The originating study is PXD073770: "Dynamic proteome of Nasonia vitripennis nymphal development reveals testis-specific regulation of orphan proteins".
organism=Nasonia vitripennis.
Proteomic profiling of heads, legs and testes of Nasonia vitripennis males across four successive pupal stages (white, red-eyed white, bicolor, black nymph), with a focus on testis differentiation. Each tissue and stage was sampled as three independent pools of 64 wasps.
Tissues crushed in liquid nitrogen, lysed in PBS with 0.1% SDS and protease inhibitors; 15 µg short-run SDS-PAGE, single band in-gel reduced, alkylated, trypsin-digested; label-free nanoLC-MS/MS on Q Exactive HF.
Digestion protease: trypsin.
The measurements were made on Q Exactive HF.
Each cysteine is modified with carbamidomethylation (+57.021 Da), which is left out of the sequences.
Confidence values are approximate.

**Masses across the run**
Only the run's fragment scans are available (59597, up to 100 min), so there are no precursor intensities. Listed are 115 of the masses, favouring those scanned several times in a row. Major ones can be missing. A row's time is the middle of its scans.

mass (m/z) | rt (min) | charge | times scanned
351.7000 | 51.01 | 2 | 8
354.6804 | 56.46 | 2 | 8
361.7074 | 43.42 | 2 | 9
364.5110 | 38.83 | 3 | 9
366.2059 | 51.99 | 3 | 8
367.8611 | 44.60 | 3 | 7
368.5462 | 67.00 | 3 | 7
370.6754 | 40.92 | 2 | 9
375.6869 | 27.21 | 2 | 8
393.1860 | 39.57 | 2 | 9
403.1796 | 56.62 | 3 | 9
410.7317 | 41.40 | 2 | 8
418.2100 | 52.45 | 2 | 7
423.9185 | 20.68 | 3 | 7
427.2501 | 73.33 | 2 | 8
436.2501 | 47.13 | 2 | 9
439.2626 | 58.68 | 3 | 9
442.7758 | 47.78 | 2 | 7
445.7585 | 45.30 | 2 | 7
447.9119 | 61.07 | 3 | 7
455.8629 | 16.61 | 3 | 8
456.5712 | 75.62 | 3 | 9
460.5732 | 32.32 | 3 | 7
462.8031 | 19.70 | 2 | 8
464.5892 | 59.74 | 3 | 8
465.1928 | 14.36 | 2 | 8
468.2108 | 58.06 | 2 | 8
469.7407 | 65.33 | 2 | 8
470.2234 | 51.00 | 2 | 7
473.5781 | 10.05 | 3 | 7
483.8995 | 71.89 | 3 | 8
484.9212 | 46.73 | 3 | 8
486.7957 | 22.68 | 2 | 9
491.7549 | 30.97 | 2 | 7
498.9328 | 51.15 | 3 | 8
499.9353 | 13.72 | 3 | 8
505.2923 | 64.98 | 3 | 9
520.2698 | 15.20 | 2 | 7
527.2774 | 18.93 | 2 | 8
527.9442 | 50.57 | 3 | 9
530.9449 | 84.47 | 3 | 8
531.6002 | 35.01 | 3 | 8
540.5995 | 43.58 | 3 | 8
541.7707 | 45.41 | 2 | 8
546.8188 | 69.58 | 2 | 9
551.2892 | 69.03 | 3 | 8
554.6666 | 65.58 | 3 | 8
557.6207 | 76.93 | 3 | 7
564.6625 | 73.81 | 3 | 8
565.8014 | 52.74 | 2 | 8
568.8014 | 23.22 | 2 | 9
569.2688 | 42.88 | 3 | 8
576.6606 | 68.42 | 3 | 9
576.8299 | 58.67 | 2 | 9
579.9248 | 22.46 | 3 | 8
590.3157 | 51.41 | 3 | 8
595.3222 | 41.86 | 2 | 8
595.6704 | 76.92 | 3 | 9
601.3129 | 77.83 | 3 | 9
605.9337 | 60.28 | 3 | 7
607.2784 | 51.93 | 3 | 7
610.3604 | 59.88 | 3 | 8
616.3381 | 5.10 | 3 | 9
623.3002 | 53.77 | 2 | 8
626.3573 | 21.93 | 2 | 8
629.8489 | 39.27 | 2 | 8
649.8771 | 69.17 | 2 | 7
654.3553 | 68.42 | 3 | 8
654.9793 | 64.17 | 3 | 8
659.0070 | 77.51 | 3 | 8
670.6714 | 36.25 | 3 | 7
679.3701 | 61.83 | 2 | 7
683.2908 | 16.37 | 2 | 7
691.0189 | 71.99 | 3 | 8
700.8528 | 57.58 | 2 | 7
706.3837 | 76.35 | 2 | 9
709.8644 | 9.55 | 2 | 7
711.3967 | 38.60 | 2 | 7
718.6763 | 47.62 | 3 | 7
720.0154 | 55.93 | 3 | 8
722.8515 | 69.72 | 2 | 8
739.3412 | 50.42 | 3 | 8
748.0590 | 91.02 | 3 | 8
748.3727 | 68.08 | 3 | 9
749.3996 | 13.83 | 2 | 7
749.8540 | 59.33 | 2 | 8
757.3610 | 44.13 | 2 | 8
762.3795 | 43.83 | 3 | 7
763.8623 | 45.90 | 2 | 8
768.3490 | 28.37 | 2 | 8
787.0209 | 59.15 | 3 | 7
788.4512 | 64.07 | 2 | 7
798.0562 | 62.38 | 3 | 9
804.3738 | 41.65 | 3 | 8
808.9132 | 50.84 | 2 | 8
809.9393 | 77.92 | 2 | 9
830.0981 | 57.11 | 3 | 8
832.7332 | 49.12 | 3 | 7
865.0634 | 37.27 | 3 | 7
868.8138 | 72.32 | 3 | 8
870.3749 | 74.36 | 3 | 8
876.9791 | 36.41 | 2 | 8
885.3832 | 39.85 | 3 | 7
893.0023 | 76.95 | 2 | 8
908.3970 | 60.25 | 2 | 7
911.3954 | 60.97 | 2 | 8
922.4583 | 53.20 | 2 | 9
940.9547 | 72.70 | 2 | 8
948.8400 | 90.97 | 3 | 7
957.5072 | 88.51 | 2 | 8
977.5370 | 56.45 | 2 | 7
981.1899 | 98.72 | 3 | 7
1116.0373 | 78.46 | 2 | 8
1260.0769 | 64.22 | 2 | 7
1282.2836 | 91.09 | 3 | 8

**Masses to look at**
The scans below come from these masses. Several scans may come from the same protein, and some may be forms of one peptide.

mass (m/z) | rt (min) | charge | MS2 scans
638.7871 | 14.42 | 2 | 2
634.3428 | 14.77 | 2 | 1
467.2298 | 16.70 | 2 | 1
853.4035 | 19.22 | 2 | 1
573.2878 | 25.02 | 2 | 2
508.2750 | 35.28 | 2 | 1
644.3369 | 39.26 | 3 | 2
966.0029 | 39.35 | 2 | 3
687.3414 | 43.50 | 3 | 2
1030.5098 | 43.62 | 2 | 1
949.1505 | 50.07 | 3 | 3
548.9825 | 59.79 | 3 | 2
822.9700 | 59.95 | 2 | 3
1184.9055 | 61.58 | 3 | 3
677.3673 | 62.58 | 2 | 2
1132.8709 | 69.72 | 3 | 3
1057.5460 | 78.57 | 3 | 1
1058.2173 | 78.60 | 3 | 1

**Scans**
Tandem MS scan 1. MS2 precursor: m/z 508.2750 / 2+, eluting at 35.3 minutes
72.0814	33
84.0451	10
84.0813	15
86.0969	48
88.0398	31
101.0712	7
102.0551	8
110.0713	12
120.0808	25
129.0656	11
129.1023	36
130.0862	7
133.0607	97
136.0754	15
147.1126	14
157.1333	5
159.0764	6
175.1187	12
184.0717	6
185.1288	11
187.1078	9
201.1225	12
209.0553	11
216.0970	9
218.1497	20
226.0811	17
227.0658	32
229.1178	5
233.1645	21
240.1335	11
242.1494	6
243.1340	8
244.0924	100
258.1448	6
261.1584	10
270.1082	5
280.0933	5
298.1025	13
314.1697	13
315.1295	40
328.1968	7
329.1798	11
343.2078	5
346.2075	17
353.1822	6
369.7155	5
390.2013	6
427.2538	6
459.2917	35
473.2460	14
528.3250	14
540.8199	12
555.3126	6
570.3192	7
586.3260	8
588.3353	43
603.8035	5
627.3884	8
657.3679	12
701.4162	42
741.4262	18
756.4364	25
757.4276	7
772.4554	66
Assignments: 147.1126 -> y1 | 218.1497 -> y2 | 346.2075 -> y3 | 459.2917 -> y4 | 588.3353 -> y5 | 701.4162 -> y6 | 772.4554 -> y7 | 244.0924 -> b2 | 315.1295 -> b3 | 129.1023 -> y1-H2O | 130.0862 -> y1-NH3 | 201.1225 -> y2-NH3 | 328.1968 -> y3-H2O | 329.1798 -> y3-NH3 | 570.3192 -> y5-H2O | 226.0811 -> b2-H2O | 227.0658 -> b2-NH3 | 298.1025 -> b3-NH3 | 88.0398 -> a1 | 216.0970 -> a2 | 157.1333 -> int AL-CO | 185.1288 -> int AL | 242.1494 -> int LQ | 243.1340 -> int LE | 314.1697 -> int ALE | 427.2538 -> int ALEL | 84.0451 -> Imm-E-H2O | 84.0813 -> Imm-K-NH3 | 86.0969 -> Imm-L/I | 101.0712 -> Imm-Q | 102.0551 -> Imm-E
Best hit: DQALELQAK
ID confidence: 0.99
Protein: Uncharacterized protein (A0A7M7Q3P4)
Probably mixed in: GTVVAIGPGSR/2 at m/z 507.29, with 159.0764 -> b2 | 175.1187 -> y1 | 258.1448 -> b3 | 473.2460 -> y5 | 586.3260 -> y6 | 657.3679 -> y7 | 756.4364 -> y8

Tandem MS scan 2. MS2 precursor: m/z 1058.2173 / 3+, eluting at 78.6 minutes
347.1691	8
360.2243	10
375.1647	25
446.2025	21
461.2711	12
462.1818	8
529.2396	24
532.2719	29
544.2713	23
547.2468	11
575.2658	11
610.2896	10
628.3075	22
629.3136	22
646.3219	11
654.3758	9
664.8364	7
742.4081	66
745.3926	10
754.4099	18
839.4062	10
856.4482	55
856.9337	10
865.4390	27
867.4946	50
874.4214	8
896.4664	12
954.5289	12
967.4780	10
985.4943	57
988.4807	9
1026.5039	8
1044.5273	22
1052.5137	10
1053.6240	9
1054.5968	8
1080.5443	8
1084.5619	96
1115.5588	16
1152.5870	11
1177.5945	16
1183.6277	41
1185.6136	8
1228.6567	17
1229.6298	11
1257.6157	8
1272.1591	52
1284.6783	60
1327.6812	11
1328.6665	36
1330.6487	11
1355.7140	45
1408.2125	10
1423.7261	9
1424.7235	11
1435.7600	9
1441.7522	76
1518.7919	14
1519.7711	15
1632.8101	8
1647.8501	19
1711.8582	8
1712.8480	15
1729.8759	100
Assignments: 360.2243 -> y3 | 532.2719 -> y5 | 742.4081 -> y7 | 856.4482 -> y8 | 985.4943 -> y9 | 1084.5619 -> y10 | 1183.6277 -> y11 | 1284.6783 -> y12 | 1355.7140 -> y13 | 1518.7919 -> y14 | 1632.8101 -> y15 | 1729.8759 -> y16 | 865.4390 -> y16^2 | 544.2713 -> b5 | 754.4099 -> b7 | 867.4946 -> b8 | 954.5289 -> b9 | 629.3136 -> b12^2 | 1328.6665 -> b13 | 664.8364 -> b13^2 | 1441.7522 -> b14 | 967.4780 -> y9-H2O | 1711.8582 -> y16-H2O | 1712.8480 -> y16-NH3 | 856.9337 -> y16-NH3^2 | 1519.7711 -> y29-H2O^2 | 1423.7261 -> b14-H2O | 1424.7235 -> b14-NH3 | 375.1647 -> int PNY | 446.2025 -> int PNYA | 547.2468 -> int PNYAT | 646.3219 -> int PNYATV
Best hit: NVSKDPIISSTDALPNYATVVENPIGDNVK selected as M+2
ID confidence: 0.99
Protein: Uncharacterized protein (A0A7M7Q3P4)

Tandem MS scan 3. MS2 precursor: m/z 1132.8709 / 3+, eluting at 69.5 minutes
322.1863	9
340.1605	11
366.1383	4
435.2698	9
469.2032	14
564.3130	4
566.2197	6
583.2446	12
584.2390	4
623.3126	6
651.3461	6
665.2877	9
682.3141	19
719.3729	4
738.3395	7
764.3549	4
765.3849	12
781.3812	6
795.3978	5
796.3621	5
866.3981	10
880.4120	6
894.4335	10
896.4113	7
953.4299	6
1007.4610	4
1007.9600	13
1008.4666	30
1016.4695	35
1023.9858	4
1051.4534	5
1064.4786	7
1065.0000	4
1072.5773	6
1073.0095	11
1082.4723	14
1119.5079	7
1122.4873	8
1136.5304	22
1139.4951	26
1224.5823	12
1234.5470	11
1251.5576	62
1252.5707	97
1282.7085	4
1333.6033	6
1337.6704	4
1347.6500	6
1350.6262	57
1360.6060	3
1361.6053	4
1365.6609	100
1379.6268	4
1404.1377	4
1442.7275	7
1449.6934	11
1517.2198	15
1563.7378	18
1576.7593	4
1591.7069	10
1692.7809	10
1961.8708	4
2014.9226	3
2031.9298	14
Assignments: 322.1863 -> y2 | 435.2698 -> y3 | 564.3130 -> y4 | 651.3461 -> y5 | 765.3849 -> y6 | 894.4335 -> y7 | 1008.4666 -> y8 | 1136.5304 -> y9 | 1251.5576 -> y10 | 1350.6262 -> y11 | 1449.6934 -> y12 | 1563.7378 -> y13 | 1692.7809 -> y14 | 2031.9298 -> y17 | 1016.4695 -> y17^2 | 1073.0095 -> y18^2 | 623.3126 -> b6 | 738.3395 -> b7 | 866.3981 -> b8 | 953.4299 -> b9 | 1082.4723 -> b10 | 1139.4951 -> b11 | 1252.5707 -> b12 | 1365.6609 -> b13 | 1576.7593 -> b15 | 1023.9858 -> b19^2 | 1119.5079 -> y9-NH3 | 1333.6033 -> y11-NH3 | 2014.9226 -> y17-NH3 | 1007.4610 -> y17-H2O^2 | 1007.9600 -> y17-NH3^2 | 1347.6500 -> b13-H2O | 1065.0000 -> b20-NH3^2 | 1224.5823 -> a12 | 1337.6704 -> a13 | 340.1605 -> int PNQ | 469.2032 -> int PNQE | 583.2446 -> int PNQEN | 682.3141 -> int PNQENV
Best hit: VADSIHDQSEGILPNQENVVDQNENSELFR
ID confidence: 0.99
Protein: Uncharacterized protein (A0A7M7Q3P4)

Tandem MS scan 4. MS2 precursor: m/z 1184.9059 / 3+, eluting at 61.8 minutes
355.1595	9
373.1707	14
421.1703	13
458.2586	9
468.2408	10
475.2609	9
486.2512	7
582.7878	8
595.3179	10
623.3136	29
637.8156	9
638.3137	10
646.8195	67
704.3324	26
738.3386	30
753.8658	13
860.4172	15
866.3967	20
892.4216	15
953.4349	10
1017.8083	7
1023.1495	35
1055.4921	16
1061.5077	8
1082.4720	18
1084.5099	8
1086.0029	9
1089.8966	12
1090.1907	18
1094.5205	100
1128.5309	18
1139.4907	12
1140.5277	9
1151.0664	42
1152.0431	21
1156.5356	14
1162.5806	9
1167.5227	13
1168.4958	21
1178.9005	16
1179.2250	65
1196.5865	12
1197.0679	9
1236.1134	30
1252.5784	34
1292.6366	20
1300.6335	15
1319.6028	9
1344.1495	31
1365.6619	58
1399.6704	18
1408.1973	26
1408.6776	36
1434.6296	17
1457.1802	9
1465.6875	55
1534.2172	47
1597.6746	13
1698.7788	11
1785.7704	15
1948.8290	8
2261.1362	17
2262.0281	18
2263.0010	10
Relative to scan 3, the neutral mass is about 156.11 Da heavier. Recurring here: that scan's b6, b7, b8, b9, b10, b11, b12 and b13. Shifted by that mass, divided by the ion's charge: that scan's y9 to 1292.6366 (y10 here), y17^2 to 1094.5205 (y18^2 here), y18^2 to 1151.0664 (y19^2 here).
Assignments: 582.7878 -> y9^2 | 1292.6366 -> y10 | 646.8195 -> y10^2 | 704.3324 -> y11^2 | 753.8658 -> y12^2 | 860.4172 -> y14^2 | 1094.5205 -> y18^2 | 1151.0664 -> y19^2 | 1236.1134 -> y21^2 | 1300.6335 -> y22^2 | 1344.1495 -> y23^2 | 1465.6875 -> y25^2 | 1534.2172 -> y26^2 | 373.1707 -> b4 | 486.2512 -> b5 | 623.3136 -> b6 | 738.3386 -> b7 | 866.3967 -> b8 | 953.4349 -> b9 | 1082.4720 -> b10 | 1139.4907 -> b11 | 1252.5784 -> b12 | 1365.6619 -> b13 | 637.8156 -> y10-H2O^2 | 1086.0029 -> y18-NH3^2 | 1399.6704 -> y24-NH3^2 | 1457.1802 -> y25-NH3^2 | 355.1595 -> b4-H2O | 468.2408 -> b5-H2O | 458.2586 -> a5 | 595.3179 -> a6 | 1178.9005 -> prec-H2O^3 | 1179.2250 -> prec-NH3^3 | 638.3137 -> y10-H2O^2 13C
Best hit: VADSIHDQSEGILPNQENVVDQNENSELFRR
ID confidence: 0.99
Protein: Uncharacterized protein (A0A7M7Q3P4)

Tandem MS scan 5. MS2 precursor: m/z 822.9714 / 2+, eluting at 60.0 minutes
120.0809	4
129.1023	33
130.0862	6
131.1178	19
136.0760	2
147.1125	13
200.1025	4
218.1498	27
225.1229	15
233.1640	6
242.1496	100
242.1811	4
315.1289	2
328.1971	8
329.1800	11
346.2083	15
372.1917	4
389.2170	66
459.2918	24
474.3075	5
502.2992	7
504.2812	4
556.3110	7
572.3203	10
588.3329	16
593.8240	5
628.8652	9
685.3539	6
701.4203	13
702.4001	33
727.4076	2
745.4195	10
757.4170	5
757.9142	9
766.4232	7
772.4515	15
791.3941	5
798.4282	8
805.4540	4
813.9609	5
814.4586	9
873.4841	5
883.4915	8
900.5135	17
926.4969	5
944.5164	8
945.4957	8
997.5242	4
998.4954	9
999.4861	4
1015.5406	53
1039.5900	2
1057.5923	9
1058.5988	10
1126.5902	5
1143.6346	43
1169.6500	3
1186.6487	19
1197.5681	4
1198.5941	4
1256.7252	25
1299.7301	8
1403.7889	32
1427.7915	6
Compared with scan 1, this peptide measures about 629.39 Da heavier. Recurring here: scan 1's y1, y2, y3, y4, y5, y6 and y7. Moved by the same mass: scan 1's b2 to 873.4841 (b7 here), b3 to 944.5164 (b8 here).
Assignments: 147.1125 -> y1 | 218.1498 -> y2 | 346.2083 -> y3 | 459.2918 -> y4 | 588.3329 -> y5 | 701.4203 -> y6 | 772.4515 -> y7 | 900.5135 -> y8 | 1015.5406 -> y9 | 1143.6346 -> y10 | 572.3203 -> y10^2 | 1256.7252 -> y11 | 628.8652 -> y11^2 | 1403.7889 -> y12 | 702.4001 -> y12^2 | 766.4232 -> y13^2 | 242.1496 -> b2 | 389.2170 -> b3 | 502.2992 -> b4 | 745.4195 -> b6 | 873.4841 -> b7 | 944.5164 -> b8 | 1057.5923 -> b9 | 1186.6487 -> b10 | 593.8240 -> b10^2 | 1299.7301 -> b11 | 1427.7915 -> b12 | 129.1023 -> y1-H2O | 130.0862 -> y1-NH3 | 328.1971 -> y3-H2O | 329.1800 -> y3-NH3 | 883.4915 -> y8-NH3 | 997.5242 -> y9-H2O | 757.4170 -> y13-H2O^2 | 757.9142 -> y13-NH3^2 | 225.1229 -> b2-NH3 | 372.1917 -> b3-NH3 | 727.4076 -> b6-H2O | 926.4969 -> b8-H2O | 1039.5900 -> b9-H2O | 474.3075 -> a4 | 813.9609 -> prec-H2O^2 | 814.4586 -> prec-NH3^2 | 200.1025 -> int QA | 315.1289 -> int DQA | 504.2812 -> int FLKD | 120.0809 -> Imm-F | 1058.5988 -> b9 13C
Best hit: LQFLKDQALELQAK
ID confidence: 0.99
Protein: Uncharacterized protein (A0A7M7Q3P4)

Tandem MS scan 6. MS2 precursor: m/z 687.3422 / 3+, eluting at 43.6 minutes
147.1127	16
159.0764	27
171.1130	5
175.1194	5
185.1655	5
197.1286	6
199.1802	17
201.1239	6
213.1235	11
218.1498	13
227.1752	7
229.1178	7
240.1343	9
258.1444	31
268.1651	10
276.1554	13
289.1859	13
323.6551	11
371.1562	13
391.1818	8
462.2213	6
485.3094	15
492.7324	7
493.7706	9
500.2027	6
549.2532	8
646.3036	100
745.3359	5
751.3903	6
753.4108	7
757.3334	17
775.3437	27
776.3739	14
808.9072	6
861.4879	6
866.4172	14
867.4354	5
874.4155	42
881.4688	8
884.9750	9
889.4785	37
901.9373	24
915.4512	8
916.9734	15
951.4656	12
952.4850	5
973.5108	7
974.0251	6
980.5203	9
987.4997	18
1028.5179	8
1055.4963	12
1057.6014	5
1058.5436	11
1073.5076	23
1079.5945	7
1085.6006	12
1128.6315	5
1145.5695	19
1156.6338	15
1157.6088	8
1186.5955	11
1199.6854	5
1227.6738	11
Assignments: 147.1127 -> y1 | 276.1554 -> y2 | 391.1818 -> y3 | 462.2213 -> y4 | 549.2532 -> y5 | 646.3036 -> y6 | 323.6551 -> y6^2 | 775.3437 -> y7 | 874.4155 -> y8 | 987.4997 -> y9 | 1058.5436 -> y10 | 1145.5695 -> y11 | 751.3903 -> y14^2 | 808.9072 -> y15^2 | 866.4172 -> y16^2 | 901.9373 -> y17^2 | 951.4656 -> y18^2 | 159.0764 -> b2 | 258.1444 -> b3 | 1073.5076 -> b11 | 1186.5955 -> b12 | 757.3334 -> y7-H2O | 240.1343 -> b3-H2O | 492.7324 -> b10-H2O^2 | 1055.4963 -> b11-H2O | 171.1130 -> int AV | 201.1239 -> int VE-CO | 229.1178 -> int VE | 371.1562 -> int PSAD | 500.2027 -> int PSADE
Best hit: SAVADDVEKSAIVEPSADEK
ID confidence: 0.99
Protein: Uncharacterized protein (A0A7M7Q3P4)

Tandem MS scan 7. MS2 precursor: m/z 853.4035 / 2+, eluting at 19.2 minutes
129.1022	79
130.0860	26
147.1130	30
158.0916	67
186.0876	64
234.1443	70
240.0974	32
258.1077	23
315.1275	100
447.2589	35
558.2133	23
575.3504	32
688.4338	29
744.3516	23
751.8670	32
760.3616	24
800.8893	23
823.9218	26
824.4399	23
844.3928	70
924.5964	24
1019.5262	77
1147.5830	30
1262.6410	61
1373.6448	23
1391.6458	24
Assignments: 147.1130 -> y1 | 234.1443 -> y2 | 447.2589 -> y4 | 575.3504 -> y5 | 688.4338 -> y6 | 1019.5262 -> y9 | 1147.5830 -> y10 | 1262.6410 -> y11 | 760.3616 -> y13^2 | 186.0876 -> b2 | 315.1275 -> b3 | 558.2133 -> b5 | 129.1022 -> y1-H2O | 130.0860 -> y1-NH3 | 1373.6448 -> y12-NH3 | 751.8670 -> y13-NH3^2 | 158.0916 -> a2 | 844.3928 -> prec-NH3^2 | 240.0974 -> int EQ-H2O | 258.1077 -> int EQ
Best hit: NAEQDQSEDIKNVSK selected as M+1
ID confidence: 0.99
Protein: Uncharacterized protein (A0A7M7Q3P4)

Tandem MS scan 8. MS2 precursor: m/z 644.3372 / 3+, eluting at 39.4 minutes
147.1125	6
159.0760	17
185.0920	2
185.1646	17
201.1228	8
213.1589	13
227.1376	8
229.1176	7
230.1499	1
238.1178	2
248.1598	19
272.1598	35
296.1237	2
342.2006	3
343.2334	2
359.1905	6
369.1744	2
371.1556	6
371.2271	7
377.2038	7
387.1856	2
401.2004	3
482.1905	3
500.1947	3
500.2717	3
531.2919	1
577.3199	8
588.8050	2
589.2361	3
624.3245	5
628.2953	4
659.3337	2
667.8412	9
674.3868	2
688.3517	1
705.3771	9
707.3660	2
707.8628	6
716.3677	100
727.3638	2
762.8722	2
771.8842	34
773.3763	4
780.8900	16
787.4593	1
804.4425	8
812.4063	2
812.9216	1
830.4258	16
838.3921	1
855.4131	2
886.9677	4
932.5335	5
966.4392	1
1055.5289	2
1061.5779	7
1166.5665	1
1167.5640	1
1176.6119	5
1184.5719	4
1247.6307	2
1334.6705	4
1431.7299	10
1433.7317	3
Assignments: 147.1125 -> y1 | 248.1598 -> y2 | 377.2038 -> y3 | 577.3199 -> y5 | 705.3771 -> y6 | 804.4425 -> y7 | 932.5335 -> y8 | 1061.5779 -> y9 | 531.2919 -> y9^2 | 1176.6119 -> y10 | 588.8050 -> y10^2 | 1247.6307 -> y11 | 624.3245 -> y11^2 | 1334.6705 -> y12 | 667.8412 -> y12^2 | 1431.7299 -> y13 | 716.3677 -> y13^2 | 780.8900 -> y14^2 | 830.4258 -> y15^2 | 886.9677 -> y16^2 | 159.0760 -> b2 | 272.1598 -> b3 | 371.2271 -> b4 | 500.2717 -> b5 | 230.1499 -> y2-H2O | 359.1905 -> y3-H2O | 688.3517 -> y6-NH3 | 659.3337 -> y12-NH3^2 | 707.3660 -> y13-H2O^2 | 707.8628 -> y13-NH3^2 | 771.8842 -> y14-H2O^2 | 343.2334 -> a4 | 185.0920 -> int PS | 185.1646 -> int IV-CO | 201.1228 -> int SI | 213.1589 -> int IV | 229.1176 -> int VE | 342.2006 -> int IVE | 371.1556 -> int PSAD | 500.1947 -> int PSADE | 628.2953 -> int PSADEK
Best hit: SAIVEPSADEKVQSIETK
ID confidence: 0.99
Protein: Uncharacterized protein (A0A7M7Q3P4)

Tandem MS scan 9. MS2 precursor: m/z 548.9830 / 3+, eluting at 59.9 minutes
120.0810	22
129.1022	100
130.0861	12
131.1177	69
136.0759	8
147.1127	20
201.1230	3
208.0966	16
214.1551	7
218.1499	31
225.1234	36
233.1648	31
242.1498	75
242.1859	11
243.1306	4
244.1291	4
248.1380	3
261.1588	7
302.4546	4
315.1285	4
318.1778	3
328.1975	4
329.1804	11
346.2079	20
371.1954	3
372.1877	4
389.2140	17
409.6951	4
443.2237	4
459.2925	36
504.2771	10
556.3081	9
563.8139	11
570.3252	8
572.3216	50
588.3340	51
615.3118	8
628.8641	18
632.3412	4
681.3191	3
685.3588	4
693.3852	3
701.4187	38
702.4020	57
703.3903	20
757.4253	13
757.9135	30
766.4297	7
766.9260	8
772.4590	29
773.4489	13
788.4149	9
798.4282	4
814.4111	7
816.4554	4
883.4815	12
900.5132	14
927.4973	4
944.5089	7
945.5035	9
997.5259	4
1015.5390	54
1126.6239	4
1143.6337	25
Same neutral mass as scan 5, in a different charge state and at about the same time. The peaks in common include that scan's y7, y8, y9, y10, y10^2, y11^2, y12^2 and y13^2.
Assignments: 147.1127 -> y1 | 218.1499 -> y2 | 346.2079 -> y3 | 459.2925 -> y4 | 588.3340 -> y5 | 701.4187 -> y6 | 772.4590 -> y7 | 900.5132 -> y8 | 1015.5390 -> y9 | 1143.6337 -> y10 | 572.3216 -> y10^2 | 628.8641 -> y11^2 | 702.4020 -> y12^2 | 766.4297 -> y13^2 | 242.1498 -> b2 | 389.2140 -> b3 | 129.1022 -> y1-H2O | 130.0861 -> y1-NH3 | 201.1230 -> y2-NH3 | 328.1975 -> y3-H2O | 329.1804 -> y3-NH3 | 570.3252 -> y5-H2O | 883.4815 -> y8-NH3 | 997.5259 -> y9-H2O | 563.8139 -> y10-NH3^2 | 757.4253 -> y13-H2O^2 | 757.9135 -> y13-NH3^2 | 225.1234 -> b2-NH3 | 372.1877 -> b3-NH3 | 927.4973 -> b8-NH3 | 214.1551 -> a2 | 233.1648 -> int FL-CO | 242.1859 -> int LK | 244.1291 -> int KD | 261.1588 -> int FL | 315.1285 -> int DQA | 371.1954 -> int ELQ | 443.2237 -> int KDQA | 120.0810 -> Imm-F | 766.9260 -> y13^2 13C
Best hit: LQFLKDQALELQAK
ID confidence: 0.99
Protein: Uncharacterized protein (A0A7M7Q3P4)

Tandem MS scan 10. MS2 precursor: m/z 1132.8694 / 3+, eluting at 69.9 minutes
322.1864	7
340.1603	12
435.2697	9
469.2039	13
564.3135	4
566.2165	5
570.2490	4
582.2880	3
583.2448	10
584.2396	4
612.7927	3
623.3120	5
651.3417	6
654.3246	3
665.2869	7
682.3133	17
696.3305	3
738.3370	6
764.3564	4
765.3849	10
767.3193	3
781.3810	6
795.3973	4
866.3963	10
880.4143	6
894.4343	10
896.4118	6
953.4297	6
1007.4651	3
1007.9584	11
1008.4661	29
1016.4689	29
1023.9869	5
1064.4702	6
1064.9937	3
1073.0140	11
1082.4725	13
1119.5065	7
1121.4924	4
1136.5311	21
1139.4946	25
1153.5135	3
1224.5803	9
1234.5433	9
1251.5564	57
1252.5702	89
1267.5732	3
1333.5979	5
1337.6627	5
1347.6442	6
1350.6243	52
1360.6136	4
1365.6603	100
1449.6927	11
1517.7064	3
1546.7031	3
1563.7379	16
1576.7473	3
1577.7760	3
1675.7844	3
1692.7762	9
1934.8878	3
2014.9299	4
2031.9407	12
Same precursor as scan 3 and at about the same time. Recurring here: that scan's y10, y11, y12, y13, y14, y17, y17^2 and y18^2.
Assignments: 322.1864 -> y2 | 435.2697 -> y3 | 564.3135 -> y4 | 651.3417 -> y5 | 765.3849 -> y6 | 894.4343 -> y7 | 1008.4661 -> y8 | 1136.5311 -> y9 | 1251.5564 -> y10 | 1350.6243 -> y11 | 1449.6927 -> y12 | 1563.7379 -> y13 | 1692.7762 -> y14 | 1934.8878 -> y16 | 2031.9407 -> y17 | 1016.4689 -> y17^2 | 1073.0140 -> y18^2 | 623.3120 -> b6 | 738.3370 -> b7 | 866.3963 -> b8 | 953.4297 -> b9 | 1082.4725 -> b10 | 1139.4946 -> b11 | 570.2490 -> b11^2 | 1252.5702 -> b12 | 1365.6603 -> b13 | 1576.7473 -> b15 | 1023.9869 -> b19^2 | 1119.5065 -> y9-NH3 | 1333.5979 -> y11-NH3 | 1546.7031 -> y13-NH3 | 1007.4651 -> y17-H2O^2 | 1007.9584 -> y17-NH3^2 | 1064.4702 -> b10-H2O | 1121.4924 -> b11-H2O | 1347.6442 -> b13-H2O | 1224.5803 -> a12 | 1337.6627 -> a13 | 340.1603 -> int PNQ | 469.2039 -> int PNQE | 583.2448 -> int PNQEN | 682.3133 -> int PNQENV
Best hit: VADSIHDQSEGILPNQENVVDQNENSELFR
ID confidence: 0.99
Protein: Uncharacterized protein (A0A7M7Q3P4)

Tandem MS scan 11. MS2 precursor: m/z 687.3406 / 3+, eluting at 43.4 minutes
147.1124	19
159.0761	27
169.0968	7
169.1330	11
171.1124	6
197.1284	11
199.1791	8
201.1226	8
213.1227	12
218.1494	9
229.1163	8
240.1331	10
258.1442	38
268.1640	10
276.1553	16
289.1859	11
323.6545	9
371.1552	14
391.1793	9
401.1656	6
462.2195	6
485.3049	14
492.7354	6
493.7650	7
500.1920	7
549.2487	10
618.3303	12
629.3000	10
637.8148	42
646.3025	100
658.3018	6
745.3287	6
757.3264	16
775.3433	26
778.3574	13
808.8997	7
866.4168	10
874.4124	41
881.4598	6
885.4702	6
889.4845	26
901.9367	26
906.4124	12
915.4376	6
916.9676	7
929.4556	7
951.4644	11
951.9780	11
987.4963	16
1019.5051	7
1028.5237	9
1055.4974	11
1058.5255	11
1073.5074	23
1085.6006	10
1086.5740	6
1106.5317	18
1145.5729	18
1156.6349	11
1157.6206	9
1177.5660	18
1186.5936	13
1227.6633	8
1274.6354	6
Same precursor as scan 6 and at about the same time. Recurring here: scan 6's y8, y9, y10, y11, y15^2, y16^2, y17^2 and y18^2.
Assignments: 147.1124 -> y1 | 276.1553 -> y2 | 391.1793 -> y3 | 462.2195 -> y4 | 549.2487 -> y5 | 646.3025 -> y6 | 323.6545 -> y6^2 | 775.3433 -> y7 | 874.4124 -> y8 | 987.4963 -> y9 | 1058.5255 -> y10 | 1145.5729 -> y11 | 808.8997 -> y15^2 | 866.4168 -> y16^2 | 901.9367 -> y17^2 | 951.4644 -> y18^2 | 159.0761 -> b2 | 258.1442 -> b3 | 658.3018 -> b7 | 915.4376 -> b9 | 1073.5074 -> b11 | 1186.5936 -> b12 | 757.3264 -> y7-H2O | 240.1331 -> b3-H2O | 492.7354 -> b10-H2O^2 | 1055.4974 -> b11-H2O | 171.1124 -> int AV | 201.1226 -> int VE-CO | 229.1163 -> int VE | 371.1552 -> int PSAD | 401.1656 -> int VADD
Best hit: SAVADDVEKSAIVEPSADEK
ID confidence: 0.99
Protein: Uncharacterized protein (A0A7M7Q3P4)
Probably mixed in: VPASLQCPTCLK/2 at m/z 687.35, with 197.1284 -> b2 | 268.1640 -> b3 | 618.3303 -> y5 | 778.3574 -> y6 | 906.4124 -> y7 | 1019.5051 -> y8 | 1106.5317 -> y9 | 1177.5660 -> y10

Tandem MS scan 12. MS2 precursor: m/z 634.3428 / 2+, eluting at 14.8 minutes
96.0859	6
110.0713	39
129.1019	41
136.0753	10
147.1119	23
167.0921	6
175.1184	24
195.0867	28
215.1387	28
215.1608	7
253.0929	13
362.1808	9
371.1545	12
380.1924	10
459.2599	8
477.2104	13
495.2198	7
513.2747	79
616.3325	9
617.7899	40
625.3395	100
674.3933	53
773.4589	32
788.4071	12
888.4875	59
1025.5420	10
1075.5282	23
Assignments: 175.1184 -> y1 | 459.2599 -> y4 | 674.3933 -> y6 | 773.4589 -> y7 | 888.4875 -> y8 | 1025.5420 -> y9 | 513.2747 -> y9^2 | 380.1924 -> b3 | 495.2198 -> b4 | 362.1808 -> b3-H2O | 477.2104 -> b4-H2O | 215.1387 -> a2 | 625.3395 -> prec-H2O^2 | 253.0929 -> int HD | 110.0713 -> Imm-H
Best hit: EIHDVSKGNLR
ID confidence: 0.99
Protein: Uncharacterized protein (A0A7M7Q3P4)

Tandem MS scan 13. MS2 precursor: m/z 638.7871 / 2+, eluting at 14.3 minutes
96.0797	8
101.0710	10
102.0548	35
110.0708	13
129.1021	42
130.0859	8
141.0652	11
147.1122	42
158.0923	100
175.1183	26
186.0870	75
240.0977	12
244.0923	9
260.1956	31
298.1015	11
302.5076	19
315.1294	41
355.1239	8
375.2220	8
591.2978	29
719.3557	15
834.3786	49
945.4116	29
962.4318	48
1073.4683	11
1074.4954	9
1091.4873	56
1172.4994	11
Assignments: 147.1122 -> y1 | 260.1956 -> y2 | 375.2220 -> y3 | 591.2978 -> y5 | 719.3557 -> y6 | 834.3786 -> y7 | 962.4318 -> y8 | 1091.4873 -> y9 | 186.0870 -> b2 | 315.1294 -> b3 | 129.1021 -> y1-H2O | 130.0859 -> y1-NH3 | 945.4116 -> y8-NH3 | 1073.4683 -> y9-H2O | 298.1015 -> b3-NH3 | 158.0923 -> a2 | 244.0923 -> int QD | 101.0710 -> Imm-Q | 102.0548 -> Imm-E
Best hit: NAEQDQSEDIK
ID confidence: 0.99
Protein: Uncharacterized protein (A0A7M7Q3P4)

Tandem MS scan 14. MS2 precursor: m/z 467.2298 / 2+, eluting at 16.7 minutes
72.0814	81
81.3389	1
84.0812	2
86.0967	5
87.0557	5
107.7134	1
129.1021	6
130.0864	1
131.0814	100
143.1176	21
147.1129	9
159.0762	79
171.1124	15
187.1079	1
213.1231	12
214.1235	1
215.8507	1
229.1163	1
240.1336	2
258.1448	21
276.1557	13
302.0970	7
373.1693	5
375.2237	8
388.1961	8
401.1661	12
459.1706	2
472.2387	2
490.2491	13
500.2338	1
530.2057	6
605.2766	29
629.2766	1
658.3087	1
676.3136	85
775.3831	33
Against scan 11, the neutral mass is about 1126.55 Da lighter. Shared peaks include scan 11's b2, b3, b7, y1 and y2. Shifted by that mass, divided by the ion's charge: scan 11's y18^2 to 388.1961 (y7^2 here).
Assignments: 147.1129 -> y1 | 276.1557 -> y2 | 375.2237 -> y3 | 490.2491 -> y4 | 605.2766 -> y5 | 676.3136 -> y6 | 775.3831 -> y7 | 388.1961 -> y7^2 | 159.0762 -> b2 | 258.1448 -> b3 | 658.3087 -> b7 | 129.1021 -> y1-H2O | 130.0864 -> y1-NH3 | 472.2387 -> y4-H2O | 240.1336 -> b3-H2O | 131.0814 -> a2 | 143.1176 -> int AV-CO | 171.1124 -> int AV | 229.1163 -> int VE | 302.0970 -> int ADD | 401.1661 -> int VADD | 459.1706 -> int DDVE | 72.0814 -> Imm-V | 84.0812 -> Imm-K-NH3
Best hit: SAVADDVEK
ID confidence: 0.99
Protein: Uncharacterized protein (A0A7M7Q3P4)

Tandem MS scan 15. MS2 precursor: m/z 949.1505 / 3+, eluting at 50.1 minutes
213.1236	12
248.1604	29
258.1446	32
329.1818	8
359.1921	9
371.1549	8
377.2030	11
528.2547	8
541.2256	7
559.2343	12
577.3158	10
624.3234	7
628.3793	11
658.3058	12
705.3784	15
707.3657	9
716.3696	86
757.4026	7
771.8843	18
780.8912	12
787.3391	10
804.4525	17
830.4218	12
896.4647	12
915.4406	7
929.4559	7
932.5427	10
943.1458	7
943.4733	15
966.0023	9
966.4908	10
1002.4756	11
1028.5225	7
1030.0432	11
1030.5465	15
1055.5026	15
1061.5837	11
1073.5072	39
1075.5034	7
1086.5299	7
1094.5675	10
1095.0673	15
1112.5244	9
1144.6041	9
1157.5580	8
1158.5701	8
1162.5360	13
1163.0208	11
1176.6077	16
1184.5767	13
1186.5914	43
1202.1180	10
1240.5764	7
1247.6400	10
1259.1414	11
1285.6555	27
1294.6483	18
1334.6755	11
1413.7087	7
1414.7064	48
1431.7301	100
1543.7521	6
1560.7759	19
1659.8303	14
Relative to scan 6, this peptide measures about 785.42 Da heavier. Recurring here: scan 6's b3, b11 and b12. Moved by the same mass: that scan's y1 to 932.5427 (y8 here), y2 to 1061.5837 (y9 here), y3 to 1176.6077 (y10 here), y4 to 1247.6400 (y11 here), y5 to 1334.6755 (y12 here).
Assignments: 248.1604 -> y2 | 377.2030 -> y3 | 577.3158 -> y5 | 705.3784 -> y6 | 804.4525 -> y7 | 932.5427 -> y8 | 1061.5837 -> y9 | 1176.6077 -> y10 | 1247.6400 -> y11 | 624.3234 -> y11^2 | 1334.6755 -> y12 | 1431.7301 -> y13 | 716.3696 -> y13^2 | 1560.7759 -> y14 | 780.8912 -> y14^2 | 1659.8303 -> y15 | 830.4218 -> y15^2 | 966.0023 -> y18^2 | 1030.0432 -> y19^2 | 1094.5675 -> y20^2 | 1259.1414 -> y23^2 | 1294.6483 -> y24^2 | 258.1446 -> b3 | 329.1818 -> b4 | 559.2343 -> b6 | 658.3058 -> b7 | 787.3391 -> b8 | 915.4406 -> b9 | 1002.4756 -> b10 | 1073.5072 -> b11 | 1186.5914 -> b12 | 1285.6555 -> b13 | 1414.7064 -> b14 | 359.1921 -> y3-H2O | 1413.7087 -> y13-H2O | 707.3657 -> y13-H2O^2 | 1543.7521 -> y14-NH3 | 771.8843 -> y14-H2O^2 | 541.2256 -> b6-H2O | 1055.5026 -> b11-H2O | 528.2547 -> b11-H2O^2 | 943.1458 -> prec-H2O^3 | 943.4733 -> prec-NH3^3 | 371.1549 -> int PSAD | 1030.5465 -> y19^2 13C | 1095.0673 -> y20^2 13C
Best hit: SAVADDVEKSAIVEPSADEKVQSIETK
ID confidence: 0.99
Protein: Uncharacterized protein (A0A7M7Q3P4)

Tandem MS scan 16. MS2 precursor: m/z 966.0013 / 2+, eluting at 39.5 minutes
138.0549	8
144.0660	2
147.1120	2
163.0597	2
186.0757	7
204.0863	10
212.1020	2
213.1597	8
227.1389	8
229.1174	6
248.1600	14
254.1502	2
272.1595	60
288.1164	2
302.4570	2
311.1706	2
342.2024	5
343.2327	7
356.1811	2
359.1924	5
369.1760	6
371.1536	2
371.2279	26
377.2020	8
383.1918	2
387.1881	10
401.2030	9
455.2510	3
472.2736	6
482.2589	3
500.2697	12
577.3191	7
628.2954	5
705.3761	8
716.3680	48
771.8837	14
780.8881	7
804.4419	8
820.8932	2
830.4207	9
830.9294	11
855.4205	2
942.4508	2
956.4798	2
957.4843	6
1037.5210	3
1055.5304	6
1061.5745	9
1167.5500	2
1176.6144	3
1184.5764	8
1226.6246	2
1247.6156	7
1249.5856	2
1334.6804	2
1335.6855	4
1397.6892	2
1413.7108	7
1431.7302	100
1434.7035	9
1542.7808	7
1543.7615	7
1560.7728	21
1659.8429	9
The same neutral mass as scan 8, at another charge and at about the same time. Shared peaks include scan 8's y7, y9, y10, y12, y13, y13^2, y14^2 and y15^2.
Assignments: 147.1120 -> y1 | 248.1600 -> y2 | 377.2020 -> y3 | 577.3191 -> y5 | 705.3761 -> y6 | 804.4419 -> y7 | 1061.5745 -> y9 | 1176.6144 -> y10 | 1334.6804 -> y12 | 1431.7302 -> y13 | 716.3680 -> y13^2 | 1560.7728 -> y14 | 780.8881 -> y14^2 | 1659.8429 -> y15 | 830.4207 -> y15^2 | 272.1595 -> b3 | 371.2279 -> b4 | 500.2697 -> b5 | 1226.6246 -> b12 | 359.1924 -> y3-H2O | 472.2736 -> y4-H2O | 1413.7108 -> y13-H2O | 771.8837 -> y14-H2O^2 | 254.1502 -> b3-H2O | 482.2589 -> b5-H2O | 343.2327 -> a4 | 957.4843 -> prec-NH3^2 | 213.1597 -> int IV | 229.1174 -> int VE | 342.2024 -> int IVE | 371.1536 -> int PSAD | 628.2954 -> int PSADEK | 830.9294 -> y15^2 13C
Best hit: SAIVEPSADEKVQSIETK
ID confidence: 0.99
Protein: Uncharacterized protein (A0A7M7Q3P4)

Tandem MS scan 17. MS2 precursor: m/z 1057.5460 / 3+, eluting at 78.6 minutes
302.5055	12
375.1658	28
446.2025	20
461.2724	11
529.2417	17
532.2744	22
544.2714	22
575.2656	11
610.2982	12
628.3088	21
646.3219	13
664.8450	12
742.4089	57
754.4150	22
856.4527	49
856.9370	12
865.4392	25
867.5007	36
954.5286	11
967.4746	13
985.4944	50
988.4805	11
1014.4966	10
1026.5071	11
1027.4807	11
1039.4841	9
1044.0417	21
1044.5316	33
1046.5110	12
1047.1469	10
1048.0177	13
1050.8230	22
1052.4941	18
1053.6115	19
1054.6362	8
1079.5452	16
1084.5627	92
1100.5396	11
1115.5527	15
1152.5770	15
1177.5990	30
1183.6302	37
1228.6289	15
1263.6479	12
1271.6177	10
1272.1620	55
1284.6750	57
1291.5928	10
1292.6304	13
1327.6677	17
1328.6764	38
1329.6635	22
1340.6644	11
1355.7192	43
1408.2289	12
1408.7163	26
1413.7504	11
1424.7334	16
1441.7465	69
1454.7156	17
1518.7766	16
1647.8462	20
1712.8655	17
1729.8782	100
Assignments: 532.2744 -> y5 | 742.4089 -> y7 | 856.4527 -> y8 | 985.4944 -> y9 | 1084.5627 -> y10 | 1183.6302 -> y11 | 1284.6750 -> y12 | 1355.7192 -> y13 | 1518.7766 -> y14 | 1729.8782 -> y16 | 865.4392 -> y16^2 | 1152.5770 -> y22^2 | 544.2714 -> b5 | 754.4150 -> b7 | 867.5007 -> b8 | 954.5286 -> b9 | 1328.6764 -> b13 | 664.8450 -> b13^2 | 1441.7465 -> b14 | 1044.0417 -> b20^2 | 1263.6479 -> b24^2 | 967.4746 -> y9-H2O | 1712.8655 -> y16-NH3 | 856.9370 -> y16-NH3^2 | 1100.5396 -> y21-NH3^2 | 1424.7334 -> b14-NH3 | 1454.7156 -> b28-NH3^2 | 375.1658 -> int PNY | 446.2025 -> int PNYA | 646.3219 -> int PNYATV
Best hit: NVSKDPIISSTDALPNYATVVENPIGDNVK
ID confidence: 0.99
Protein: Uncharacterized protein (A0A7M7Q3P4)

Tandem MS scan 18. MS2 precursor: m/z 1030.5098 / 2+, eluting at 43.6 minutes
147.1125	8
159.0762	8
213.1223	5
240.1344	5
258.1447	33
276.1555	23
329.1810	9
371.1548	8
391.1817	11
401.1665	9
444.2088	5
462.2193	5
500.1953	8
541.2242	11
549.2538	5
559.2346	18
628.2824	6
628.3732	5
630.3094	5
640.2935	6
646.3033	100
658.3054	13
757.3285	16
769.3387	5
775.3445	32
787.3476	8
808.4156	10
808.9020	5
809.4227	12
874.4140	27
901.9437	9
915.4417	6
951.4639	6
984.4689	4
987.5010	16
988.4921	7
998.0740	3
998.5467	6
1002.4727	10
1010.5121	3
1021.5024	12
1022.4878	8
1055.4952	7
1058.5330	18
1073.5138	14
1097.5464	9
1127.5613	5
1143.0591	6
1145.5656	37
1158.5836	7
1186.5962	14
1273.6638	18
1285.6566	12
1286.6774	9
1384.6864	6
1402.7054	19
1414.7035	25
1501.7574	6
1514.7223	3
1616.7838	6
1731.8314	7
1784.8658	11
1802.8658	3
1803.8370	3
Same neutral mass as scan 6, at another charge and at about the same time. Recurring here: scan 6's y7, y8, y9, y10, y11, y15^2, y17^2 and y18^2.
Assignments: 147.1125 -> y1 | 276.1555 -> y2 | 391.1817 -> y3 | 462.2193 -> y4 | 549.2538 -> y5 | 646.3033 -> y6 | 775.3445 -> y7 | 874.4140 -> y8 | 987.5010 -> y9 | 1058.5330 -> y10 | 1145.5656 -> y11 | 1273.6638 -> y12 | 1402.7054 -> y13 | 1501.7574 -> y14 | 1616.7838 -> y15 | 808.9020 -> y15^2 | 1731.8314 -> y16 | 1802.8658 -> y17 | 901.9437 -> y17^2 | 951.4639 -> y18^2 | 159.0762 -> b2 | 258.1447 -> b3 | 329.1810 -> b4 | 444.2088 -> b5 | 559.2346 -> b6 | 658.3054 -> b7 | 787.3476 -> b8 | 915.4417 -> b9 | 1002.4727 -> b10 | 1073.5138 -> b11 | 1186.5962 -> b12 | 1285.6566 -> b13 | 1414.7035 -> b14 | 1784.8658 -> b18 | 757.3285 -> y7-H2O | 1127.5613 -> y11-H2O | 1384.6864 -> y13-H2O | 240.1344 -> b3-H2O | 541.2242 -> b6-H2O | 640.2935 -> b7-H2O | 769.3387 -> b8-H2O | 984.4689 -> b10-H2O | 1055.4952 -> b11-H2O | 630.3094 -> a7 | 1021.5024 -> prec-H2O^2 | 371.1548 -> int PSAD | 401.1665 -> int VADD | 500.1953 -> int PSADE
Best hit: SAVADDVEKSAIVEPSADEK
ID confidence: 0.99
Protein: Uncharacterized protein (A0A7M7Q3P4)

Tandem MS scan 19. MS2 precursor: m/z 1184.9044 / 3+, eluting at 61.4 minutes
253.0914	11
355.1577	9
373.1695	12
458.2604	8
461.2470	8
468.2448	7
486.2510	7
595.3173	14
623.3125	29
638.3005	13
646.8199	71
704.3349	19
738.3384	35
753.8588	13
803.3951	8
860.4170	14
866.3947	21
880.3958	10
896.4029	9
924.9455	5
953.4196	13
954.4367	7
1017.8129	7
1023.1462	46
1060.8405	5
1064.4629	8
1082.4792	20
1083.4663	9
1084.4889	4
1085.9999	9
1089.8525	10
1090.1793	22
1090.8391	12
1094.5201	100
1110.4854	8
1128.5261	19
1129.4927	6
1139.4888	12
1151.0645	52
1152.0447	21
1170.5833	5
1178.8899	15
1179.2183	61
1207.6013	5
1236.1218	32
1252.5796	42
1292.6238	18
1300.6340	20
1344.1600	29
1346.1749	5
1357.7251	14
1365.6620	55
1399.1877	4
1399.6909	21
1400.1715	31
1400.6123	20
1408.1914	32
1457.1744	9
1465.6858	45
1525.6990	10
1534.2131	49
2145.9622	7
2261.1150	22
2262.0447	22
The same precursor as scan 4 and at about the same time. The peaks in common include that scan's y14^2, y18^2, y19^2, y21^2, y22^2, y23^2, y25^2 and y26^2.
Assignments: 461.2470 -> y7^2 | 1292.6238 -> y10 | 646.8199 -> y10^2 | 704.3349 -> y11^2 | 753.8588 -> y12^2 | 803.3951 -> y13^2 | 860.4170 -> y14^2 | 924.9455 -> y15^2 | 1094.5201 -> y18^2 | 1151.0645 -> y19^2 | 1207.6013 -> y20^2 | 1236.1218 -> y21^2 | 1300.6340 -> y22^2 | 1344.1600 -> y23^2 | 1408.1914 -> y24^2 | 1465.6858 -> y25^2 | 1534.2131 -> y26^2 | 1089.8525 -> y28^3 | 373.1695 -> b4 | 486.2510 -> b5 | 623.3125 -> b6 | 738.3384 -> b7 | 866.3947 -> b8 | 953.4196 -> b9 | 1082.4792 -> b10 | 1139.4888 -> b11 | 1252.5796 -> b12 | 1365.6620 -> b13 | 638.3005 -> y10-NH3^2 | 1085.9999 -> y18-NH3^2 | 1399.1877 -> y24-H2O^2 | 1399.6909 -> y24-NH3^2 | 1457.1744 -> y25-NH3^2 | 1525.6990 -> y26-NH3^2 | 355.1577 -> b4-H2O | 468.2448 -> b5-H2O | 1064.4629 -> b10-H2O | 458.2604 -> a5 | 595.3173 -> a6 | 1178.8899 -> prec-H2O^3 | 1179.2183 -> prec-NH3^3 | 253.0914 -> int HD | 1090.1793 -> y28^3 13C
Best hit: VADSIHDQSEGILPNQENVVDQNENSELFRR
ID confidence: 0.99
Protein: Uncharacterized protein (A0A7M7Q3P4)

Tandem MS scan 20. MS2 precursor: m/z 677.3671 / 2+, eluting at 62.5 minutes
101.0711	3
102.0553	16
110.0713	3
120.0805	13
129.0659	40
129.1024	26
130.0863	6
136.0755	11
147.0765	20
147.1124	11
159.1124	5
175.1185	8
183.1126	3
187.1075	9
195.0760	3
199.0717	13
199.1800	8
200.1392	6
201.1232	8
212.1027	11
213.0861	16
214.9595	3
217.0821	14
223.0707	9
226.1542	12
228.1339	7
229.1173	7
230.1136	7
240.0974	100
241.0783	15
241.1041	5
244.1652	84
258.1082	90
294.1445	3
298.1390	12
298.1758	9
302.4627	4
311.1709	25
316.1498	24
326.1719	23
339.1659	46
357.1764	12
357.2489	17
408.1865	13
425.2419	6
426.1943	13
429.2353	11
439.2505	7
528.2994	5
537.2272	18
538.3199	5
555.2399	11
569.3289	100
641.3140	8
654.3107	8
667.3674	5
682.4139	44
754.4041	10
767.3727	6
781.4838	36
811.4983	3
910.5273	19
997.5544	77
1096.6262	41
Assignments: 147.1124 -> y1 | 244.1652 -> y2 | 357.2489 -> y3 | 569.3289 -> y5 | 682.4139 -> y6 | 781.4838 -> y7 | 910.5273 -> y8 | 997.5544 -> y9 | 1096.6262 -> y10 | 258.1082 -> b2 | 357.1764 -> b3 | 129.1024 -> y1-H2O | 130.0863 -> y1-NH3 | 226.1542 -> y2-H2O | 240.0974 -> b2-H2O | 241.0783 -> b2-NH3 | 339.1659 -> b3-H2O | 426.1943 -> b4-H2O | 555.2399 -> b5-H2O | 654.3107 -> b6-H2O | 102.0553 -> a1 | 230.1136 -> a2 | 159.1124 -> int VS-CO | 187.1075 -> int VS | 199.0717 -> int SE-H2O | 200.1392 -> int QV-CO | 201.1232 -> int EV-CO | 213.0861 -> int PD | 217.0821 -> int SE | 228.1339 -> int QV | 229.1173 -> int EV | 298.1390 -> int VSE-H2O | 316.1498 -> int VSE | 326.1719 -> int LPD | 425.2419 -> int VLPD | 429.2353 -> int SEVL | 101.0711 -> Imm-Q
Best hit: EQVSEVLPDIPK
ID confidence: 0.99
Protein: Uncharacterized protein (A0A7M7Q3P4)

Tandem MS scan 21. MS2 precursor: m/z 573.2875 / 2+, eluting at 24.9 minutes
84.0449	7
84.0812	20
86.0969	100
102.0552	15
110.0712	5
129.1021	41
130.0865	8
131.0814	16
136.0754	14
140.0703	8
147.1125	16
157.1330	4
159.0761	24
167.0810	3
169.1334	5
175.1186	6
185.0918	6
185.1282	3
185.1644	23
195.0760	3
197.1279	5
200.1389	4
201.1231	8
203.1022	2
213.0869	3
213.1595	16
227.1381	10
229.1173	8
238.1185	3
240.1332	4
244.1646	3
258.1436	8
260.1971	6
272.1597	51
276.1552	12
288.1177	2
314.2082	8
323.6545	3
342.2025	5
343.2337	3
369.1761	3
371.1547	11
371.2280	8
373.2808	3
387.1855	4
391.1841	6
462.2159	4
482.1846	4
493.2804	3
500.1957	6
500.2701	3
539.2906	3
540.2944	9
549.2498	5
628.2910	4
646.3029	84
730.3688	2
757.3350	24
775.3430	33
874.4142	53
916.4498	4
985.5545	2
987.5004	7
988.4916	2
Relative to scan 16, this peptide measures about 785.43 Da lighter. Recurring here: that scan's b3, b4, b5 and y1. Shifted by that mass, divided by the ion's charge: that scan's y9 to 276.1552 (y2 here), y10 to 391.1841 (y3 here), y12 to 549.2498 (y5 here), y13 to 646.3029 (y6 here), y13^2 to 323.6545 (y6^2 here).
Assignments: 147.1125 -> y1 | 276.1552 -> y2 | 391.1841 -> y3 | 462.2159 -> y4 | 549.2498 -> y5 | 646.3029 -> y6 | 323.6545 -> y6^2 | 775.3430 -> y7 | 874.4142 -> y8 | 987.5004 -> y9 | 159.0761 -> b2 | 272.1597 -> b3 | 371.2280 -> b4 | 500.2701 -> b5 | 129.1021 -> y1-H2O | 130.0865 -> y1-NH3 | 258.1436 -> y2-H2O | 628.2910 -> y6-H2O | 757.3350 -> y7-H2O | 131.0814 -> a2 | 244.1646 -> a3 | 343.2337 -> a4 | 157.1330 -> int AI-CO | 167.0810 -> int PS-H2O | 185.0918 -> int PS | 185.1282 -> int AI | 185.1644 -> int IV-CO | 201.1231 -> int VE-CO | 213.1595 -> int IV | 229.1173 -> int VE | 342.2025 -> int IVE | 371.1547 -> int PSAD | 500.1957 -> int PSADE | 84.0449 -> Imm-E-H2O | 84.0812 -> Imm-K-NH3 | 86.0969 -> Imm-L/I | 102.0552 -> Imm-E
Best hit: SAIVEPSADEK
ID confidence: 0.99
Protein: Uncharacterized protein (A0A7M7Q3P4)

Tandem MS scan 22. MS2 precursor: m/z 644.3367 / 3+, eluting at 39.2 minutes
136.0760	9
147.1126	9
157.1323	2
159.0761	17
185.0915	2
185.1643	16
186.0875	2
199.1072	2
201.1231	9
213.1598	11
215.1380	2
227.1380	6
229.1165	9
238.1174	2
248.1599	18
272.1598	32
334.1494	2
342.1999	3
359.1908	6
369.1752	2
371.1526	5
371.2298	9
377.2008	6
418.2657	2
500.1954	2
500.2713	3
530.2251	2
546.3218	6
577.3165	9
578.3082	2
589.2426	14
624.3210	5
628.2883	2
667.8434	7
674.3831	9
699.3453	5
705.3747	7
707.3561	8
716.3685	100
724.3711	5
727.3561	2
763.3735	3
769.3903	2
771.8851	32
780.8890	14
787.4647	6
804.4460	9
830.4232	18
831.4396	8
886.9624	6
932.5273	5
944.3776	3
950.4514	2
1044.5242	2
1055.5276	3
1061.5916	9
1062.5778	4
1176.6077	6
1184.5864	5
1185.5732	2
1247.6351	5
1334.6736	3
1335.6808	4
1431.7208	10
The same neutral mass as scan 16, in a different charge state and at about the same time. The peaks in common include scan 16's y7, y9, y10, y12, y13, y13^2, y14^2 and y15^2.
Assignments: 147.1126 -> y1 | 248.1599 -> y2 | 377.2008 -> y3 | 577.3165 -> y5 | 705.3747 -> y6 | 804.4460 -> y7 | 932.5273 -> y8 | 1061.5916 -> y9 | 1176.6077 -> y10 | 1247.6351 -> y11 | 624.3210 -> y11^2 | 1334.6736 -> y12 | 667.8434 -> y12^2 | 1431.7208 -> y13 | 716.3685 -> y13^2 | 780.8890 -> y14^2 | 830.4232 -> y15^2 | 886.9624 -> y16^2 | 159.0761 -> b2 | 272.1598 -> b3 | 371.2298 -> b4 | 500.2713 -> b5 | 359.1908 -> y3-H2O | 707.3561 -> y13-H2O^2 | 771.8851 -> y14-H2O^2 | 769.3903 -> b15-NH3^2 | 185.0915 -> int PS | 185.1643 -> int IV-CO | 201.1231 -> int SI | 213.1598 -> int IV | 229.1165 -> int VE | 342.1999 -> int IVE | 371.1526 -> int PSAD | 500.1954 -> int PSADE | 628.2883 -> int PSADEK
Best hit: SAIVEPSADEKVQSIETK
ID confidence: 0.99
Protein: Uncharacterized protein (A0A7M7Q3P4)

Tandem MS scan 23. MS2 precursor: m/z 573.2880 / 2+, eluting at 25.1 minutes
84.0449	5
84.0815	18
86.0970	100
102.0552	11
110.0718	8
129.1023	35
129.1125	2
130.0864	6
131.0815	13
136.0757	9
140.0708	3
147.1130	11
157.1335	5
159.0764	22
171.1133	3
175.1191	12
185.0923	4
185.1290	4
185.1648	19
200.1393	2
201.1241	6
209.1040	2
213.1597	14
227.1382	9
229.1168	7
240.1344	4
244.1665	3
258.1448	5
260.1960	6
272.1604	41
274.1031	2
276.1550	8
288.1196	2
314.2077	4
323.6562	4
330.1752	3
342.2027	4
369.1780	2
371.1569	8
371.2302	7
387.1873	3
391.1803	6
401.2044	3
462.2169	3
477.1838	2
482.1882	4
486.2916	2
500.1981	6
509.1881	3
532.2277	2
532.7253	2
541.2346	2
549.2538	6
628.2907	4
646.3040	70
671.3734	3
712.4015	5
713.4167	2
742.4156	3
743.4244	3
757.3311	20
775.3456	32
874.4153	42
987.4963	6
The same precursor as scan 21 and at about the same time. Recurring here: scan 21's y3, y4, y5, y6, y6^2, y7, y8 and y9.
Assignments: 147.1130 -> y1 | 276.1550 -> y2 | 391.1803 -> y3 | 462.2169 -> y4 | 549.2538 -> y5 | 646.3040 -> y6 | 323.6562 -> y6^2 | 775.3456 -> y7 | 874.4153 -> y8 | 987.4963 -> y9 | 159.0764 -> b2 | 272.1604 -> b3 | 371.2302 -> b4 | 129.1023 -> y1-H2O | 130.0864 -> y1-NH3 | 258.1448 -> y2-H2O | 532.2277 -> y5-NH3 | 628.2907 -> y6-H2O | 757.3311 -> y7-H2O | 131.0815 -> a2 | 244.1665 -> a3 | 157.1335 -> int AI-CO | 185.0923 -> int PS | 185.1290 -> int AI | 185.1648 -> int IV-CO | 201.1241 -> int VE-CO | 213.1597 -> int IV | 229.1168 -> int VE | 274.1031 -> int SAD | 342.2027 -> int IVE | 371.1569 -> int PSAD | 500.1981 -> int PSADE | 84.0449 -> Imm-E-H2O | 84.0815 -> Imm-K-NH3 | 86.0970 -> Imm-L/I | 102.0552 -> Imm-E
Best hit: SAIVEPSADEK
ID confidence: 0.99
Protein: Uncharacterized protein (A0A7M7Q3P4)

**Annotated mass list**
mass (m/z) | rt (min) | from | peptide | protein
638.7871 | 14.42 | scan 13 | NAEQDQSEDIK | Uncharacterized protein (A0A7M7Q3P4)
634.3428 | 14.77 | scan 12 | EIHDVSKGNLR | Uncharacterized protein (A0A7M7Q3P4)
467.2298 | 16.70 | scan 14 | SAVADDVEK | Uncharacterized protein (A0A7M7Q3P4)
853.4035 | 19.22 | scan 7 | NAEQDQSEDIKNVSK selected as M+1 | Uncharacterized protein (A0A7M7Q3P4)
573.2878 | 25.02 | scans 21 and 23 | SAIVEPSADEK | Uncharacterized protein (A0A7M7Q3P4)
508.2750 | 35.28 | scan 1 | DQALELQAK | Uncharacterized protein (A0A7M7Q3P4)
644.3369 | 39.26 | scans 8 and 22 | SAIVEPSADEKVQSIETK | Uncharacterized protein (A0A7M7Q3P4)
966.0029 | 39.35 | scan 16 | SAIVEPSADEKVQSIETK | Uncharacterized protein (A0A7M7Q3P4)
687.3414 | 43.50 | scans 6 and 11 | SAVADDVEKSAIVEPSADEK | Uncharacterized protein (A0A7M7Q3P4)
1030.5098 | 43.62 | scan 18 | SAVADDVEKSAIVEPSADEK | Uncharacterized protein (A0A7M7Q3P4)
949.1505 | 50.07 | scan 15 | SAVADDVEKSAIVEPSADEKVQSIETK | Uncharacterized protein (A0A7M7Q3P4)
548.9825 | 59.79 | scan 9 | LQFLKDQALELQAK | Uncharacterized protein (A0A7M7Q3P4)
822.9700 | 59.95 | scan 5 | LQFLKDQALELQAK | Uncharacterized protein (A0A7M7Q3P4)
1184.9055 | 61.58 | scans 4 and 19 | VADSIHDQSEGILPNQENVVDQNENSELFRR | Uncharacterized protein (A0A7M7Q3P4)
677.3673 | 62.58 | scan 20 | EQVSEVLPDIPK | Uncharacterized protein (A0A7M7Q3P4)
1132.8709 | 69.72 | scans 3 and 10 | VADSIHDQSEGILPNQENVVDQNENSELFR | Uncharacterized protein (A0A7M7Q3P4)
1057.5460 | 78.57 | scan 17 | NVSKDPIISSTDALPNYATVVENPIGDNVK | Uncharacterized protein (A0A7M7Q3P4)
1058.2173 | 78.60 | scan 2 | NVSKDPIISSTDALPNYATVVENPIGDNVK selected as M+2 | Uncharacterized protein (A0A7M7Q3P4)

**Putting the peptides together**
- Scans 1, 2, 3, 4, 5, 6, 7, 8, 9, 10, 11, 12, 13, 14, 15, 16, 17, 18, 19, 20, 21, 22 and 23: 14 peptides of Uncharacterized protein (A0A7M7Q3P4). These scans cover residues 205-283, 287-317, 324-337 and 349-360 of its 2013 residues.